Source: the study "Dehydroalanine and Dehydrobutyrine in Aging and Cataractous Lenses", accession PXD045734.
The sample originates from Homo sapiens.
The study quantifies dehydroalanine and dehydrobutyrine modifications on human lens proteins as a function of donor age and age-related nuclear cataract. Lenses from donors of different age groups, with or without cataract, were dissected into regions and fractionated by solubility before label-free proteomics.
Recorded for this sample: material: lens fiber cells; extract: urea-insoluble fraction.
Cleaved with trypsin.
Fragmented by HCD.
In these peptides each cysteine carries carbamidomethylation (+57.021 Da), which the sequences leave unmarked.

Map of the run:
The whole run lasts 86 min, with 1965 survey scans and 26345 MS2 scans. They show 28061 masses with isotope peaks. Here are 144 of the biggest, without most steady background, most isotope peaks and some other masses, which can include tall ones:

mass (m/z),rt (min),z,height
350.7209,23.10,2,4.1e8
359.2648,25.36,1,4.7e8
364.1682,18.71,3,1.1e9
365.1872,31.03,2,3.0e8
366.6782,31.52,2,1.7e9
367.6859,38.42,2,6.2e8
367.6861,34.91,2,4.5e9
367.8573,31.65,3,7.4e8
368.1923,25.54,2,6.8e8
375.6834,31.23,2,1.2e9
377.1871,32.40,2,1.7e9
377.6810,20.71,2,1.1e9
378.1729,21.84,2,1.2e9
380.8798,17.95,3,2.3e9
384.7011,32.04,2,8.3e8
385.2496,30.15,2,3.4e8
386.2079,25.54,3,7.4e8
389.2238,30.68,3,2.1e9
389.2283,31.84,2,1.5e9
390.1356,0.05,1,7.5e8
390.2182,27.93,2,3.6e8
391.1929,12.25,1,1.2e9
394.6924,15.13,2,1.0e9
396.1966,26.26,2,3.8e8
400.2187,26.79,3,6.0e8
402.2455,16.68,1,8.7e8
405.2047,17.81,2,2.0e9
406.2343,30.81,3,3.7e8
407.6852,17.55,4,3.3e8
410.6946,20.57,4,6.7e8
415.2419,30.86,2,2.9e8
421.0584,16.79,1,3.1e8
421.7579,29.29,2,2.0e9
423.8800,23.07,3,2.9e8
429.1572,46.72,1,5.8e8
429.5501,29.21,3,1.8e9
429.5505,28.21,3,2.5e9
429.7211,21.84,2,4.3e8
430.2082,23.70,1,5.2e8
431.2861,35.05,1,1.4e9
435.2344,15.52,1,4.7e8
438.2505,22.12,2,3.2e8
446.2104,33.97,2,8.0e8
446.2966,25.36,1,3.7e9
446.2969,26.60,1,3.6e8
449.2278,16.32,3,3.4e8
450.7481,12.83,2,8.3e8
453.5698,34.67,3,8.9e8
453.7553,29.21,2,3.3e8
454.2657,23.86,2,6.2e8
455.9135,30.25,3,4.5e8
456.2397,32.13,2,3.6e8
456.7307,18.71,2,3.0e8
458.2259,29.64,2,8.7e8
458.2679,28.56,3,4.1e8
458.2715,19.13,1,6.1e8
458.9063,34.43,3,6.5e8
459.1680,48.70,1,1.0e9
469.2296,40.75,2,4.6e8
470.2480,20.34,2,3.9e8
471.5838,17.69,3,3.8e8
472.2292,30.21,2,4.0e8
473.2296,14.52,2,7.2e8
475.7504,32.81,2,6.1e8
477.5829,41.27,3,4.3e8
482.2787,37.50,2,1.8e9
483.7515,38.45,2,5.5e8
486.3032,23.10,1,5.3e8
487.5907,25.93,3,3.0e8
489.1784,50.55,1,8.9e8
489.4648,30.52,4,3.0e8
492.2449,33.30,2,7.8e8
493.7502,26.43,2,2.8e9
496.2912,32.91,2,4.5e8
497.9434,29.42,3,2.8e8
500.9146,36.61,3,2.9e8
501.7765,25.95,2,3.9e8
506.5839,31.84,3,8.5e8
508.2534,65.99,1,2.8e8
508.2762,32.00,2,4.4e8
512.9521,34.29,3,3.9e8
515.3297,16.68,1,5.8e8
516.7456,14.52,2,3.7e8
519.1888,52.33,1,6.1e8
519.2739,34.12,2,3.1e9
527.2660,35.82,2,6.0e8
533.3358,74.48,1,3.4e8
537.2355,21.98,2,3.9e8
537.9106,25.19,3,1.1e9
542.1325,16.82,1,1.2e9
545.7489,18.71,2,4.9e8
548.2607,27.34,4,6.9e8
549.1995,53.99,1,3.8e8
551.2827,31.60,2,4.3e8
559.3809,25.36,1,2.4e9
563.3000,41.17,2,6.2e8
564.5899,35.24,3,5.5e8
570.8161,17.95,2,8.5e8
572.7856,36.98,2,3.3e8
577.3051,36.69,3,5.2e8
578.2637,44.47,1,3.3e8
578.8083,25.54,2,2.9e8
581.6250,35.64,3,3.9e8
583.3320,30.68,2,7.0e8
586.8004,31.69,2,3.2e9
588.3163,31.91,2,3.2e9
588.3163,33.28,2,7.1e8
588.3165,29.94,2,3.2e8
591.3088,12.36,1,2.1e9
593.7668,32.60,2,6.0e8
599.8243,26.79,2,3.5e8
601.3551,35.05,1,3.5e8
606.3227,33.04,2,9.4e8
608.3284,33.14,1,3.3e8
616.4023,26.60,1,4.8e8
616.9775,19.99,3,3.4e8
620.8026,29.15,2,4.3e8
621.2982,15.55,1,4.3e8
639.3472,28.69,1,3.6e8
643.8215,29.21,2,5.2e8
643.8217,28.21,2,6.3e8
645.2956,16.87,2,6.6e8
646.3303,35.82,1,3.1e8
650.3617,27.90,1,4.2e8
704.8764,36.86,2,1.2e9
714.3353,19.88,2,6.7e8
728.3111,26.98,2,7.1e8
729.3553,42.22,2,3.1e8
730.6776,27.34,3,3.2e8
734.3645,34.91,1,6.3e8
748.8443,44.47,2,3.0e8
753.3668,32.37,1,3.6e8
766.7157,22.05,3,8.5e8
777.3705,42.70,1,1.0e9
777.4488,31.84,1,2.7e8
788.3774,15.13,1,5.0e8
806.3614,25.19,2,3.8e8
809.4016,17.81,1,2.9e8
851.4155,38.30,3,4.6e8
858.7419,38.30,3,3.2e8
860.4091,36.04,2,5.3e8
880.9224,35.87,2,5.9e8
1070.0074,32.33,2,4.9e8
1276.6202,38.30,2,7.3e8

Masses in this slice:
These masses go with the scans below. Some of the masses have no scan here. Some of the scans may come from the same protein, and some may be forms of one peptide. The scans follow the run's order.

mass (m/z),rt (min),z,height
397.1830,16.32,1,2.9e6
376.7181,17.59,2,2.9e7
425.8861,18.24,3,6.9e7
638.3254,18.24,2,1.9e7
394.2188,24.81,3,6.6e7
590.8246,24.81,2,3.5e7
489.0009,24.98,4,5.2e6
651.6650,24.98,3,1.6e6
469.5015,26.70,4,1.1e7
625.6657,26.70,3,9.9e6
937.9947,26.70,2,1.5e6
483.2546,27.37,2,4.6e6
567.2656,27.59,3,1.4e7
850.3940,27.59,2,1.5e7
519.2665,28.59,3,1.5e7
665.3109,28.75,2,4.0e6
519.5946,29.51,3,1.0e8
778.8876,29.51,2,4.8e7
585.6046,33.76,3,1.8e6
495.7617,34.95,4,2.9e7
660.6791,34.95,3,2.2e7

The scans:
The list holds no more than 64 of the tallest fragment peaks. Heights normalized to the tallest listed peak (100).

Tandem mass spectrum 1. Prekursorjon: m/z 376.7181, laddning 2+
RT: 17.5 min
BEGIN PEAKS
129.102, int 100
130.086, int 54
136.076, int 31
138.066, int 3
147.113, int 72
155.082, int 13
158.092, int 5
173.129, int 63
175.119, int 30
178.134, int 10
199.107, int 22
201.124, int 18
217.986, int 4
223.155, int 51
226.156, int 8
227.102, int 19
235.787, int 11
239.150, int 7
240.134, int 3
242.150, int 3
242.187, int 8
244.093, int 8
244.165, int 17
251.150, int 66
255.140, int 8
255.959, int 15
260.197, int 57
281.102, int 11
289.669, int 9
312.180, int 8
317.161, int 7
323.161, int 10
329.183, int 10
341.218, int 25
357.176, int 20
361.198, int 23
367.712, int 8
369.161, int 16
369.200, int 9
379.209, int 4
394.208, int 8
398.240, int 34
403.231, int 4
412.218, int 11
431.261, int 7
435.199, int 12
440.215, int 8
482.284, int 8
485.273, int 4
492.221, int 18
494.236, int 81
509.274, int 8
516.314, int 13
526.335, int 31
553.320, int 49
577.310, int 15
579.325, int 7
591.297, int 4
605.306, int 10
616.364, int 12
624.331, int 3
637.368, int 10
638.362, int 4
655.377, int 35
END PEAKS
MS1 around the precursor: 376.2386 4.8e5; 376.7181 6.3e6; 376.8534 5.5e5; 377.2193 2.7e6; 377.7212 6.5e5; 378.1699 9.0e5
Peptide candidates:
- PEKGPPK (confidence 0.99)
Source protein: Filensin (BFSP1, Q12934)
Annotation: y1-18 (129.102), y1-17 (130.086), y1 (147.113), a2 (199.107), y2-18 (226.156), b2 (227.102), y2 (244.165), b5^2+ (255.140), y3 (341.218), prec-18^2+ (367.712), b4-18 (394.208), y4 (398.240), b4 (412.218), b5 (509.274), y5 (526.335), y6-18 (637.368), y6 (655.377)

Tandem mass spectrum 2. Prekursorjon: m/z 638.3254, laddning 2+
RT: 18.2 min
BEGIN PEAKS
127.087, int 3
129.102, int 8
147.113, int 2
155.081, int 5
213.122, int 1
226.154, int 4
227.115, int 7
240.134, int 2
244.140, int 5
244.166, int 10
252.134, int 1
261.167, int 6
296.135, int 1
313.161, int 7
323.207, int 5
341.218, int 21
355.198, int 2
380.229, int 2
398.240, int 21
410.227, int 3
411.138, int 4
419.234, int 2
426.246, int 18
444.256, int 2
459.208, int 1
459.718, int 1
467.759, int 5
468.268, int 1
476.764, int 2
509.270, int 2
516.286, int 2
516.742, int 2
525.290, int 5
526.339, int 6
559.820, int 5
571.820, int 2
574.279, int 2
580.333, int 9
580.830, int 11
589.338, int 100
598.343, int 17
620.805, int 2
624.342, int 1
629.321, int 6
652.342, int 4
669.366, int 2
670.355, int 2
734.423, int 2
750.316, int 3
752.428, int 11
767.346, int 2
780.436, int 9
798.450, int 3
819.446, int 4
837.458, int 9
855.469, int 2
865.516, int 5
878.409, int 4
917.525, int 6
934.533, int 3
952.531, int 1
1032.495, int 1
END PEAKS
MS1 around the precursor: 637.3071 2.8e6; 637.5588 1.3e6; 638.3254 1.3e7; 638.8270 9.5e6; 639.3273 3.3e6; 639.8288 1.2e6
Compared with scan 1, this peptide measures about 523.21 Da heavier. Shared peaks include scan 1's y1, y2, y3, y4 and y5. Shifted by that mass, divided by the ion's charge: scan 1's b2 to 750.316 (b6 here), b5 to 1032.495 (b9 here), b5^2+ to 516.742 (b9^2+ here).
Peptide candidates:
- SRS[+79.9663]LPEKGPPK (confidence 0.98)
Source protein: Filensin (BFSP1, Q12934)
Annotation: int(GP-28) (127.087), y1-18 (129.102), y1 (147.113), int(GP) (155.081), y2-18 (226.154), b2-17 (227.115), b2 (244.140), y2 (244.166), int(GPP) (252.134), b3-98 (313.161), y3-18 (323.207), y3 (341.218), int(PEK) (355.198), y4-18 (380.229), y4 (398.240), b3 (411.138), b8-98^2+ (419.234), b4-98 (426.246), b9-98^2+ (467.759), int(PEKGP) (509.270), b10-98^2+ (516.286), b9^2+ (516.742), y5 (526.339), prec-98^2+ (589.338), prec-18^2+ (629.321), b6-98 (652.342), y7-18 (734.423), b6 (750.316), y7 (752.428), b7-98 (780.436), b8-98 (837.458), y8 (865.516), b7 (878.409), y9-98 (934.533), b9 (1032.495)

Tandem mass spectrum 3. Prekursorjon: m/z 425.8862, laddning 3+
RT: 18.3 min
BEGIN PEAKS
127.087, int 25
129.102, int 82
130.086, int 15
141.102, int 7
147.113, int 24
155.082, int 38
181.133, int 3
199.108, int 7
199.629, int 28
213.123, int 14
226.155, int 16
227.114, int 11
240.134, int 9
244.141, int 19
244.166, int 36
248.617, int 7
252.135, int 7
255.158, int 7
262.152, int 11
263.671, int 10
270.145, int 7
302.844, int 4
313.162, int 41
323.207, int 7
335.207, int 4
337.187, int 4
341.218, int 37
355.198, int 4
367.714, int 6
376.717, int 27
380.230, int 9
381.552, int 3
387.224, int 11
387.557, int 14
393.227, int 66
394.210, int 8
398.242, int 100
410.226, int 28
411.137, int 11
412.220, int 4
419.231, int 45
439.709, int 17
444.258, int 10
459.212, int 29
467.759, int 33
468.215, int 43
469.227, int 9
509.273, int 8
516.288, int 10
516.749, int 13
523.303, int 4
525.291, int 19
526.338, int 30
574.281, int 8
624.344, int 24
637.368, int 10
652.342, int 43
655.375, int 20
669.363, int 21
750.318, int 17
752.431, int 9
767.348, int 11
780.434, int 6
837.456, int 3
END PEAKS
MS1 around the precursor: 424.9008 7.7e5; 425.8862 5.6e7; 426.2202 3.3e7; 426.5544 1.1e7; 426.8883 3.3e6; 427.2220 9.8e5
Same neutral mass as scan 2, in a different charge state and at about the same time. Recurring here: that scan's b6, b9^2+, y1, y2, y3, y4, y5 and y7.
Peptide candidates:
- SRS[+79.9663]LPEKGPPK (confidence 0.99)
Source protein: Filensin (BFSP1, Q12934)
Annotation: int(GP-28) (127.087), y1-18 (129.102), y1-17 (130.086), y1 (147.113), int(GP) (155.082), y2-18 (226.155), b2-17 (227.114), b2 (244.141), y2 (244.166), int(GPP) (252.135), y5-17^2+ (255.158), b5-98^2+ (262.152), y5^2+ (263.671), b3-98 (313.162), y3-18 (323.207), int(PEK-18) (337.187), y3 (341.218), int(PEK) (355.198), y7-18^2+ (367.714), y7^2+ (376.717), y4-18 (380.230), prec-98^3+ (393.227), y4 (398.242), b3 (411.137), int(PEKG) (412.220), b8-98^2+ (419.231), b7^2+ (439.709), b8-18^2+ (459.212), b9-98^2+ (467.759), b8^2+ (468.215), int(PEKGP) (509.273), b10-98^2+ (516.288), b9^2+ (516.749), b5-98 (523.303), y5 (526.338), y6-18 (637.368), b6-98 (652.342), y6 (655.375), b6 (750.318), y7 (752.431), b7-98 (780.434), b8-98 (837.456)

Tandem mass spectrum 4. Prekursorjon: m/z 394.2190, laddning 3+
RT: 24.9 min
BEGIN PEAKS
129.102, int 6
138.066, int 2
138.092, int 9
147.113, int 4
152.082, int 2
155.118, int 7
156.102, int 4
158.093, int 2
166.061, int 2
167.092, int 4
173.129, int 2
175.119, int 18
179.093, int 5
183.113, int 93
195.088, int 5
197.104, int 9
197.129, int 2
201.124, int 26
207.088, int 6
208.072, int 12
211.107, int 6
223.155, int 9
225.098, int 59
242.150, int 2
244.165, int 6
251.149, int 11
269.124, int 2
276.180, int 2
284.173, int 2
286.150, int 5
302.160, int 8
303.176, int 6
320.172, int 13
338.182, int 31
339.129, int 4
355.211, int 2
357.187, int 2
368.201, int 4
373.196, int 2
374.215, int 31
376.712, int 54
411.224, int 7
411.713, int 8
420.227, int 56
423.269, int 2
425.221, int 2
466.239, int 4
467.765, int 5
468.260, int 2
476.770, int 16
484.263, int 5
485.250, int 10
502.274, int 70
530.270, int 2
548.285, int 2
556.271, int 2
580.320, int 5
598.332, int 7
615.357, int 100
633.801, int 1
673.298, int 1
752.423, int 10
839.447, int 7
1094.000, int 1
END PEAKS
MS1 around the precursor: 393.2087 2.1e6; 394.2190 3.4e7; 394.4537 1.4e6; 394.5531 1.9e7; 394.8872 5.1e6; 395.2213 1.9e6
Peptide candidates:
- EVLSHLQAQR (confidence 0.99)
Source protein: Filensin (BFSP1, Q12934)
Annotation: y1-17 (158.093), y1 (175.119), int(SH-28) (197.104), a2 (201.124), int(SH-18) (207.088), b2-18 (211.107), int(HL-28) (223.155), int(SH) (225.098), int(LQ) (242.150), int(HL) (251.149), y2-17 (286.150), y2 (303.176), int(LSH-18) (320.172), int(LSH) (338.182), y3-17 (357.187), y6-17^2+ (368.201), y3 (374.215), y6^2+ (376.712), b4-18 (411.224), y7-17^2+ (411.713), y7^2+ (420.227), int(SHLQ) (466.239), y8-18^2+ (467.765), y8-17^2+ (468.260), y8^2+ (476.770), y4-18 (484.263), y4-17 (485.250), y4 (502.274), b5-18 (548.285), y5-17 (598.332), y5 (615.357), y6 (752.423), y7 (839.447)

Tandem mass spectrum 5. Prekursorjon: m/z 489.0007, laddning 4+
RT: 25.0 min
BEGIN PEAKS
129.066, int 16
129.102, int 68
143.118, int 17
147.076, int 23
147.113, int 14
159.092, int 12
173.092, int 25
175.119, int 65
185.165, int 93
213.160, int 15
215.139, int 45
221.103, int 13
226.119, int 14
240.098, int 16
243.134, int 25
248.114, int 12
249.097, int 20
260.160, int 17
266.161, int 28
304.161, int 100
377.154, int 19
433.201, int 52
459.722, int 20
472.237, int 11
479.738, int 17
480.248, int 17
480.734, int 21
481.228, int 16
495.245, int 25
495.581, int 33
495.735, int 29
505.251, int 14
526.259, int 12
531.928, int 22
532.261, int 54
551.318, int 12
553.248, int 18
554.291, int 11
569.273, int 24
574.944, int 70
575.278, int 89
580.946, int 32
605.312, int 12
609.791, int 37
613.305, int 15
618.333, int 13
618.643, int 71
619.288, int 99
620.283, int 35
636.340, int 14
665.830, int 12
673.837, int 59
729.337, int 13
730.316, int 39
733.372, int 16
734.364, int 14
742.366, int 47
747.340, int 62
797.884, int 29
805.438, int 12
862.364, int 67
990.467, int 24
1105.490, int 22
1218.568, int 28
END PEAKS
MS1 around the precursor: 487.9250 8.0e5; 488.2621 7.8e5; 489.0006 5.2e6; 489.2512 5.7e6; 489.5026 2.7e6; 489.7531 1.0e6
Peptide candidates:
- VLEQHKLN[+0.9840]KDQWEER (confidence 0.99)
Source protein: Moesin (MSN, P26038)
Annotation: immonium W (159.092), y1 (175.119), a2 (185.165), b2 (213.160), int(LE-28) (215.139), int(LE) (243.134), int(HK) (266.161), y2 (304.161), y3 (433.201), int(LN[+0.9840]KD) (472.237), y11^3+ (495.245), y11^3+ isotope (495.581), y7^2+ (495.735), y8^2+ (553.248), y13^3+ (580.946), y9^2+ (609.791), y14^3+ (618.643), y4 (619.288), y10^2+ (673.837), y5-18 (729.337), y5-17 (730.316), y11^2+ (742.366), y5 (747.340), y12-17^2+ (797.884), y6 (862.364), y7 (990.467), y8 (1105.490), y9 (1218.568)

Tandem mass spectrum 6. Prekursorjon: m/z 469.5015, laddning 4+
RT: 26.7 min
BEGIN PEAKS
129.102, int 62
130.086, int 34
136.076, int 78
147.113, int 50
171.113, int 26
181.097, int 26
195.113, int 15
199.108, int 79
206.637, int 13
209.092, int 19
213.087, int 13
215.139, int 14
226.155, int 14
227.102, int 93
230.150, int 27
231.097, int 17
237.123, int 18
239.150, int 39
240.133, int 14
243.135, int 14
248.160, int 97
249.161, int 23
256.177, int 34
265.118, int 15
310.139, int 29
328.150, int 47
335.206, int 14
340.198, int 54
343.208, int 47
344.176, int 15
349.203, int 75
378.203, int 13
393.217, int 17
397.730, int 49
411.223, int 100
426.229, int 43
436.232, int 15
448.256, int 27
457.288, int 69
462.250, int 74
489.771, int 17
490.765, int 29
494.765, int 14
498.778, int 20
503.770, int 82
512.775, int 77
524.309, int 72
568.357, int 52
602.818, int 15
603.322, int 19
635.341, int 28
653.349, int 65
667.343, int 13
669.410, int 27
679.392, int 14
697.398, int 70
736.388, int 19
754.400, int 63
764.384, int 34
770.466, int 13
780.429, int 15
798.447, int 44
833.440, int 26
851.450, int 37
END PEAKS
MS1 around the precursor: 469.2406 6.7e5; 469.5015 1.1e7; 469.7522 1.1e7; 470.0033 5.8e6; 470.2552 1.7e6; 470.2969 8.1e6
Peptide candidates:
- VRSPKEPETPTELYTK (confidence 0.99)
Source protein: Filensin (BFSP1, Q12934)
Annotation: y1-18 (129.102), y1-17 (130.086), immonium Y (136.076), y1 (147.113), int(TP-28) (171.113), int(TP-18) (181.097), int(TP) (199.108), int(EP-18) (209.092), int(ET-18) (213.087), int(EL-28) (215.139), int(PK) (226.155), int(EP) (227.102), y2-18 (230.150), int(ET) (231.097), int(YT-28) (237.123), b2-17 (239.150), int(EL) (243.135), y2 (248.160), b2 (256.177), int(YT) (265.118), int(PET-18) (310.139), int(PET) (328.150), b6-18^2+ (340.198), b3 (343.208), b6^2+ (349.203), int(LYT) (378.203), y3-18 (393.217), b7^2+ (397.730), y3 (411.223), y7^2+ (426.229), b8^2+ (462.250), b9-18^2+ (503.770), b9^2+ (512.775), y4 (524.309), b5 (568.357), b11-18^2+ (602.818), b11-18^2+ isotope (603.322), y5-18 (635.341), y5 (653.349), b12-18^2+ (667.343), b6-18 (679.392), b6 (697.398), y6-18 (736.388), y6 (754.400), y7-18 (833.440), y7 (851.450)

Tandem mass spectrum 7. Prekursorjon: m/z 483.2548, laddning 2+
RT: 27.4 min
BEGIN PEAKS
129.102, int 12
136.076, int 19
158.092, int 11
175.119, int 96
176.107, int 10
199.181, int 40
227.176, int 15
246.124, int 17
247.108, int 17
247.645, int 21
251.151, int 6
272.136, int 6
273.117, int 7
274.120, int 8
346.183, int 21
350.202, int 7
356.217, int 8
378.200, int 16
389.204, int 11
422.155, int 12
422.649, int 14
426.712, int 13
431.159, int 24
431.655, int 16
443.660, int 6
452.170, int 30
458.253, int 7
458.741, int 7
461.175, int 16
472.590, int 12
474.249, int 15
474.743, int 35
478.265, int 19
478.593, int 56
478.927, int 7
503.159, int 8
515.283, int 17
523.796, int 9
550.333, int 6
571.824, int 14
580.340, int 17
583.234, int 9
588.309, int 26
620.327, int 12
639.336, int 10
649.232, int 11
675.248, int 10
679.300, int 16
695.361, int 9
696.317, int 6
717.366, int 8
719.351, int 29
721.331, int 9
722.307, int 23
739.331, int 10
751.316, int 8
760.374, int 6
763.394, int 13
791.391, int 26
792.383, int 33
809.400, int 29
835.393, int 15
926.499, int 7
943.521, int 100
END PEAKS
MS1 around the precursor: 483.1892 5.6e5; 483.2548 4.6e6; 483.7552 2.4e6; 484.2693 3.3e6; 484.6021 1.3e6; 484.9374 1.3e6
Peptide candidates:
- IIEIEGNR plus a sodium ion in place of a proton (+21.982 Da), site not determined (confidence 0.90)
Source protein: Filensin (BFSP1, Q12934)
Annotation: y1-17 (158.092), y1 (175.119), a2 (199.181), b2 (227.176), y2-17 (272.136), y3 (346.183), a3 (350.202), b3 (378.200), y7^2+ (426.712), prec-18^2+ (474.249), prec-17^2+ (474.743), y5 (588.309), b5 (620.327), y6-18 (721.331), y6-17 (722.307), y6 (739.331), a7 (763.394), b7 (791.391), y7-17 (835.393)

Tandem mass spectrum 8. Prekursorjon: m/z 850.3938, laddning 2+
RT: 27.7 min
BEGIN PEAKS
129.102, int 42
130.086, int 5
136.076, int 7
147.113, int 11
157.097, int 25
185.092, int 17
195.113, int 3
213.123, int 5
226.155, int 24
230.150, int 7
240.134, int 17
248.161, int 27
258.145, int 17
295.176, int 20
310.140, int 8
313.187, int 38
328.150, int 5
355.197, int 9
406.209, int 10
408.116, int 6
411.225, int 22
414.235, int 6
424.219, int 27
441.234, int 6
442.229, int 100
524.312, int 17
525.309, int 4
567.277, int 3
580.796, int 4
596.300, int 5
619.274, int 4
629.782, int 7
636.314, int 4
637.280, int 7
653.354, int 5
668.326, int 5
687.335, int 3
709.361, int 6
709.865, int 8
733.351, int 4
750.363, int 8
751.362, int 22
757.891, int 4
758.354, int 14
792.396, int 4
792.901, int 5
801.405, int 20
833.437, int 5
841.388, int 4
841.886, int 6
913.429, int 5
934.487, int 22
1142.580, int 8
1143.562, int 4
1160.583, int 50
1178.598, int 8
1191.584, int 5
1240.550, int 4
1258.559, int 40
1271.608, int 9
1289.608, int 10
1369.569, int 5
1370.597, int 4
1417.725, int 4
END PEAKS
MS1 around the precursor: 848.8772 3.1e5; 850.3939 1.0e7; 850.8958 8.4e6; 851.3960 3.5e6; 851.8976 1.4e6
Relative to scan 6, the neutral mass is about 175.20 Da lighter. Shared peaks include that scan's y1, y2, y3, y4 and y5.
Peptide candidates:
- SPKEPET[+79.9663]PTELYTK (confidence 0.85)
- SPKEPETPT[+79.9663]ELYTK (confidence 0.10)
Source protein: Filensin (BFSP1, Q12934)
Annotation (first sequence): y1-18 (129.102), y1-17 (130.086), immonium Y (136.076), y1 (147.113), a2 (157.097), b2 (185.092), int(PK) (226.155), y2-18 (230.150), int(KE-18) (240.134), y2 (248.161), int(KE) (258.145), b3-18 (295.176), int(PTE-18) (310.140), b3 (313.187), int(PTE) (328.150), int(PKE) (355.197), int(PET[+79.9663]) (408.116), y3 (411.225), a4 (414.235), b4-18 (424.219), int(PTEL) (441.234), b4 (442.229), y4 (524.312), y10-98^2+ (580.796), b11-98^2+ (596.300), y10^2+ (629.782), y5 (653.354), b6 (668.326), y12-98^2+ (709.361), y12-98^2+ isotope (709.865), b7-98 (751.362), y13-98^2+ (757.891), y12^2+ (758.354), prec-98^2+ (801.405), y7-18 (833.437), prec-18^2+ (841.388), prec-17^2+ (841.886), y8-98 (934.487), y10-98 (1160.583), b11-98 (1191.584), y10-18 (1240.550), y10 (1258.559), y12-98 (1417.725)

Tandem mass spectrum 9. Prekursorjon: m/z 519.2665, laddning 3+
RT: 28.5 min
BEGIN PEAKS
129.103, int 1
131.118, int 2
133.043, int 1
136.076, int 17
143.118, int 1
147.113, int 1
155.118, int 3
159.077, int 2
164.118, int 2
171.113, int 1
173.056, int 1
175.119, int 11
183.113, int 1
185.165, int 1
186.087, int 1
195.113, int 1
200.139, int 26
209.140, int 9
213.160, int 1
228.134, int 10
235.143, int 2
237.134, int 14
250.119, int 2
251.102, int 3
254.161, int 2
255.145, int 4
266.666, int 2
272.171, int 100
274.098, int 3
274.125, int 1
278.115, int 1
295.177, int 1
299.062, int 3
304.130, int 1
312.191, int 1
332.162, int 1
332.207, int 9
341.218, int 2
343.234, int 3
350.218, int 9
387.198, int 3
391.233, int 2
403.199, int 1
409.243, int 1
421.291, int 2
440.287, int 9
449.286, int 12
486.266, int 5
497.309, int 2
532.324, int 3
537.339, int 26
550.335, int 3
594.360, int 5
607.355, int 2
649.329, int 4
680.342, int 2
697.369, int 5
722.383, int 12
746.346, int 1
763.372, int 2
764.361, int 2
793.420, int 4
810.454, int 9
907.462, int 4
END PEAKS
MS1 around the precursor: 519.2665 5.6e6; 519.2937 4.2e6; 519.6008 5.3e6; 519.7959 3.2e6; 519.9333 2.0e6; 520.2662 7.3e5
Peptide candidates:
- HVLVTGDANYVDPR (confidence 0.99)
Source protein: Filensin (BFSP1, Q12934)
Annotation: immonium Y (136.076), int(TG) (159.077), int(GD) (173.056), y1 (175.119), int(VL-28) (185.165), int(AN) (186.087), a2 (209.140), int(VL) (213.160), b2 (237.134), int(NY-28) (250.119), y2-18 (254.161), y2-17 (255.145), b5-18^2+ (266.666), y2 (272.171), int(NY) (278.115), b6-18^2+ (295.177), b3-18 (332.207), b3 (350.218), y3 (387.198), a4 (421.291), b4 (449.286), y4 (486.266), b5-18 (532.324), b5 (550.335), b6 (607.355), y5 (649.329), b7 (722.383), y6-17 (746.346), y6 (763.372), b8 (793.420), b9 (907.462)

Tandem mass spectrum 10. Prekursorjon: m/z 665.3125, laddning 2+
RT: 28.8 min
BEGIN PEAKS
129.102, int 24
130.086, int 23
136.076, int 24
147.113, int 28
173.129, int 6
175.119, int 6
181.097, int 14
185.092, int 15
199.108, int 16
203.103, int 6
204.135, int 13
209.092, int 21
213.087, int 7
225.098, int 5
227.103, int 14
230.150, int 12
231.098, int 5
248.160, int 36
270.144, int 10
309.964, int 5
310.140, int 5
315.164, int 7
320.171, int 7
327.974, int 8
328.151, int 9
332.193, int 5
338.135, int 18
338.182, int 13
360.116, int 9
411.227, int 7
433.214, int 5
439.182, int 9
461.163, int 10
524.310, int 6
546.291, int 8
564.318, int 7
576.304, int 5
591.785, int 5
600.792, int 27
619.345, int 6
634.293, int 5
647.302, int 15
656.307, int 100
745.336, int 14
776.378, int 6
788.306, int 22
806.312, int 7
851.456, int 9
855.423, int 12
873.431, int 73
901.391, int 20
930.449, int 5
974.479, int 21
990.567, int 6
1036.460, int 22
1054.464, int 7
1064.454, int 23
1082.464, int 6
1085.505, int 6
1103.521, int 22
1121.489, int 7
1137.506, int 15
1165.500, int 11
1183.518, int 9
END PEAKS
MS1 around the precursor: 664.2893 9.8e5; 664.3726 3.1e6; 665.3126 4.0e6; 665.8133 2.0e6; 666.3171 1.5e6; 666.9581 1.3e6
Relative to scan 6, this peptide measures about 545.37 Da lighter. Recurring here: scan 6's y1, y2, y3 and y4.
Peptide candidates:
- EPETPTELYTK with a sodium ion in place of a proton (+21.982 Da) (unlocalised) (confidence 0.90)
Source protein: Filensin (BFSP1, Q12934)
Annotation: y1-18 (129.102), y1-17 (130.086), immonium Y (136.076), y1 (147.113), a2 (199.108), int(ET-28) (203.103), b2-18 (209.092), int(ET-18) (213.087), b2 (227.103), y2-18 (230.150), int(ET) (231.098), y2 (248.160), a3 (328.151), b3-18 (338.135), y3 (411.227), b4-18 (439.182), y4 (524.310), y10-18^2+ (591.785), y10^2+ (600.792), prec-18^2+ (656.307), y6 (776.378), b7-18 (788.306), b7 (806.312), y7-18 (855.423), y7 (873.431), b8-18 (901.391), y8 (974.479), a9 (1054.464), b9-18 (1064.454), b9 (1082.464), y9-18 (1085.505), y9 (1103.521), b10-18 (1165.500), b10 (1183.518)

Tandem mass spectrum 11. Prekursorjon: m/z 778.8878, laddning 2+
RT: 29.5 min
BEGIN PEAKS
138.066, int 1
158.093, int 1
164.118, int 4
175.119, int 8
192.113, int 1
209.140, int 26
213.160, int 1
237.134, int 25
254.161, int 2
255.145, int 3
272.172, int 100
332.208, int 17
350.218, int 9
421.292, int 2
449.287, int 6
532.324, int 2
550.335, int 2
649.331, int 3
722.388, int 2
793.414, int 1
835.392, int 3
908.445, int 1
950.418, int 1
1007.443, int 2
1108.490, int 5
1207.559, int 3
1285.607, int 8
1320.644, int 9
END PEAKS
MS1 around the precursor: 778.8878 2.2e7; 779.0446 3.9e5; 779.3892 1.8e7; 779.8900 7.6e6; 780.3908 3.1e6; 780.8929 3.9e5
Compared with scan 9, this peptide measures about 0.98 Da heavier. Recurring here: that scan's b3, b4, b5, b7, b8, y1, y2 and y5. Shifted by that mass: that scan's b9 to 908.445.
Peptide candidates:
- HVLVTGDAN[+0.9840]YVDPR (confidence 0.99)
Source protein: Filensin (BFSP1, Q12934)
Annotation: y1-17 (158.093), y1 (175.119), a2 (209.140), int(VL) (213.160), b2 (237.134), y2-18 (254.161), y2-17 (255.145), y2 (272.172), b3-18 (332.208), b3 (350.218), a4 (421.292), b4 (449.287), b5-18 (532.324), b5 (550.335), y5 (649.331), b7 (722.388), b8 (793.414), y7 (835.392), b9 (908.445), y8 (950.418), y9 (1007.443), y10 (1108.490), y11 (1207.559), b12 (1285.607), y12 (1320.644)

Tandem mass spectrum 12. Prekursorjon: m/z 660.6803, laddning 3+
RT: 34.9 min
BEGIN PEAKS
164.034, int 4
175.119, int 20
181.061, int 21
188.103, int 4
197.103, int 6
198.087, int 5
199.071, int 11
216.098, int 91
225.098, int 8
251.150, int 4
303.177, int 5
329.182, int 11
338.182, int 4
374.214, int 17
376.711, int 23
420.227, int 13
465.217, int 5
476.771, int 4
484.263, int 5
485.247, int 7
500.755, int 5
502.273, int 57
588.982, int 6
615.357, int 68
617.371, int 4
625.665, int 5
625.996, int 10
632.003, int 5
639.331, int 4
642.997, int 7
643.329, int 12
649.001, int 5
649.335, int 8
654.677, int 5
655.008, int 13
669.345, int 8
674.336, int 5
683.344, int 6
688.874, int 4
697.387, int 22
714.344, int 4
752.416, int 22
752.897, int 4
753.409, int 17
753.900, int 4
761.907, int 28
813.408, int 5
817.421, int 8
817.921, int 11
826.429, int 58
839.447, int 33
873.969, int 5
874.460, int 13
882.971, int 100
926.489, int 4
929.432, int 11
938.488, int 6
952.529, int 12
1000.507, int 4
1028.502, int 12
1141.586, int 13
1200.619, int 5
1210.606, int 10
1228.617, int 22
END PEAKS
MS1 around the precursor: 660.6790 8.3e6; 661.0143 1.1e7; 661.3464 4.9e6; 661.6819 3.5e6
Relative to scan 4, this peptide measures about 799.38 Da heavier. Recurring here: scan 4's y3, y4, y5, y6, y6^2+, y7, y7^2+ and y8^2+.
Peptide candidates:
- SQLEEGREVLSHLQAQR (confidence 0.99)
Source protein: Filensin (BFSP1, Q12934)
Annotation: y1 (175.119), a2 (188.103), int(SH-28) (197.103), b2-18 (198.087), b2-17 (199.071), b2 (216.098), int(SH) (225.098), int(HL) (251.150), y2 (303.177), b3 (329.182), int(LSH) (338.182), y3 (374.214), y6^2+ (376.711), y7^2+ (420.227), b8^2+ (465.217), y8^2+ (476.771), y4-18 (484.263), y4-17 (485.247), y4 (502.273), y15^3+ (588.982), y5 (615.357), prec-18^3+ (654.677), prec-17^3+ (655.008), b12-18^2+ (674.336), b12^2+ (683.344), y12-17^2+ (688.874), y12^2+ (697.387), y6 (752.416), y13-18^2+ (752.897), y13^2+ (761.907), y14-18^2+ (817.421), y14-17^2+ (817.921), y14^2+ (826.429), y7 (839.447), y15-18^2+ (873.969), y15-17^2+ (874.460), y15^2+ (882.971), b8 (929.432), y16-17^2+ (938.488), y8 (952.529), a9 (1000.507), b9 (1028.502), b10 (1141.586), a11 (1200.619), b11-18 (1210.606), b11 (1228.617)

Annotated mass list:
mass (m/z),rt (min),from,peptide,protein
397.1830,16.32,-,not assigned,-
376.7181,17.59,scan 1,PEKGPPK,BFSP1
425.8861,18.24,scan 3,SRS[+79.9663]LPEKGPPK,BFSP1
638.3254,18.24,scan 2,SRS[+79.9663]LPEKGPPK,BFSP1
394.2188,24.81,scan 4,EVLSHLQAQR,BFSP1
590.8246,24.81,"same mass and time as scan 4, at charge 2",EVLSHLQAQR,BFSP1
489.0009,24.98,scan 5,VLEQHKLN[+0.9840]KDQWEER,MSN
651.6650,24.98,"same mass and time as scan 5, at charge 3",VLEQHKLN[+0.9840]KDQWEER,MSN
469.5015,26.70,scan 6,VRSPKEPETPTELYTK,BFSP1
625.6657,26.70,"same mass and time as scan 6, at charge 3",VRSPKEPETPTELYTK,BFSP1
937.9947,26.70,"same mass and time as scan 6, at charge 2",VRSPKEPETPTELYTK,BFSP1
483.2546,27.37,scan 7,"IIEIEGNR plus a sodium ion in place of a proton (+21.982 Da), site not determined",BFSP1
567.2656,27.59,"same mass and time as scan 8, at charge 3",SPKEPET[+79.9663]PTELYTK (site uncertain),BFSP1
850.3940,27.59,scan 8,SPKEPET[+79.9663]PTELYTK (site uncertain),BFSP1
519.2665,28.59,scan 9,HVLVTGDANYVDPR,BFSP1
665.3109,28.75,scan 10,EPETPTELYTK with a sodium ion in place of a proton (+21.982 Da); the site is not settled,BFSP1
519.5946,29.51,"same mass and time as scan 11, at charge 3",HVLVTGDAN[+0.9840]YVDPR,BFSP1
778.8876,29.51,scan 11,HVLVTGDAN[+0.9840]YVDPR,BFSP1
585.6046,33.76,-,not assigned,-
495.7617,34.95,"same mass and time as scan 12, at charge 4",SQLEEGREVLSHLQAQR,BFSP1
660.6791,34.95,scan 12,SQLEEGREVLSHLQAQR,BFSP1

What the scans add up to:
- Scans 1, 2, 3, 4, 6, 7, 8, 9, 10, 11 and 12: 9 peptides of Filensin (BFSP1, Q12934). These scans cover residues 223-239, 312-319, 452-467, 470-483 and 605-615 of its 665 residues.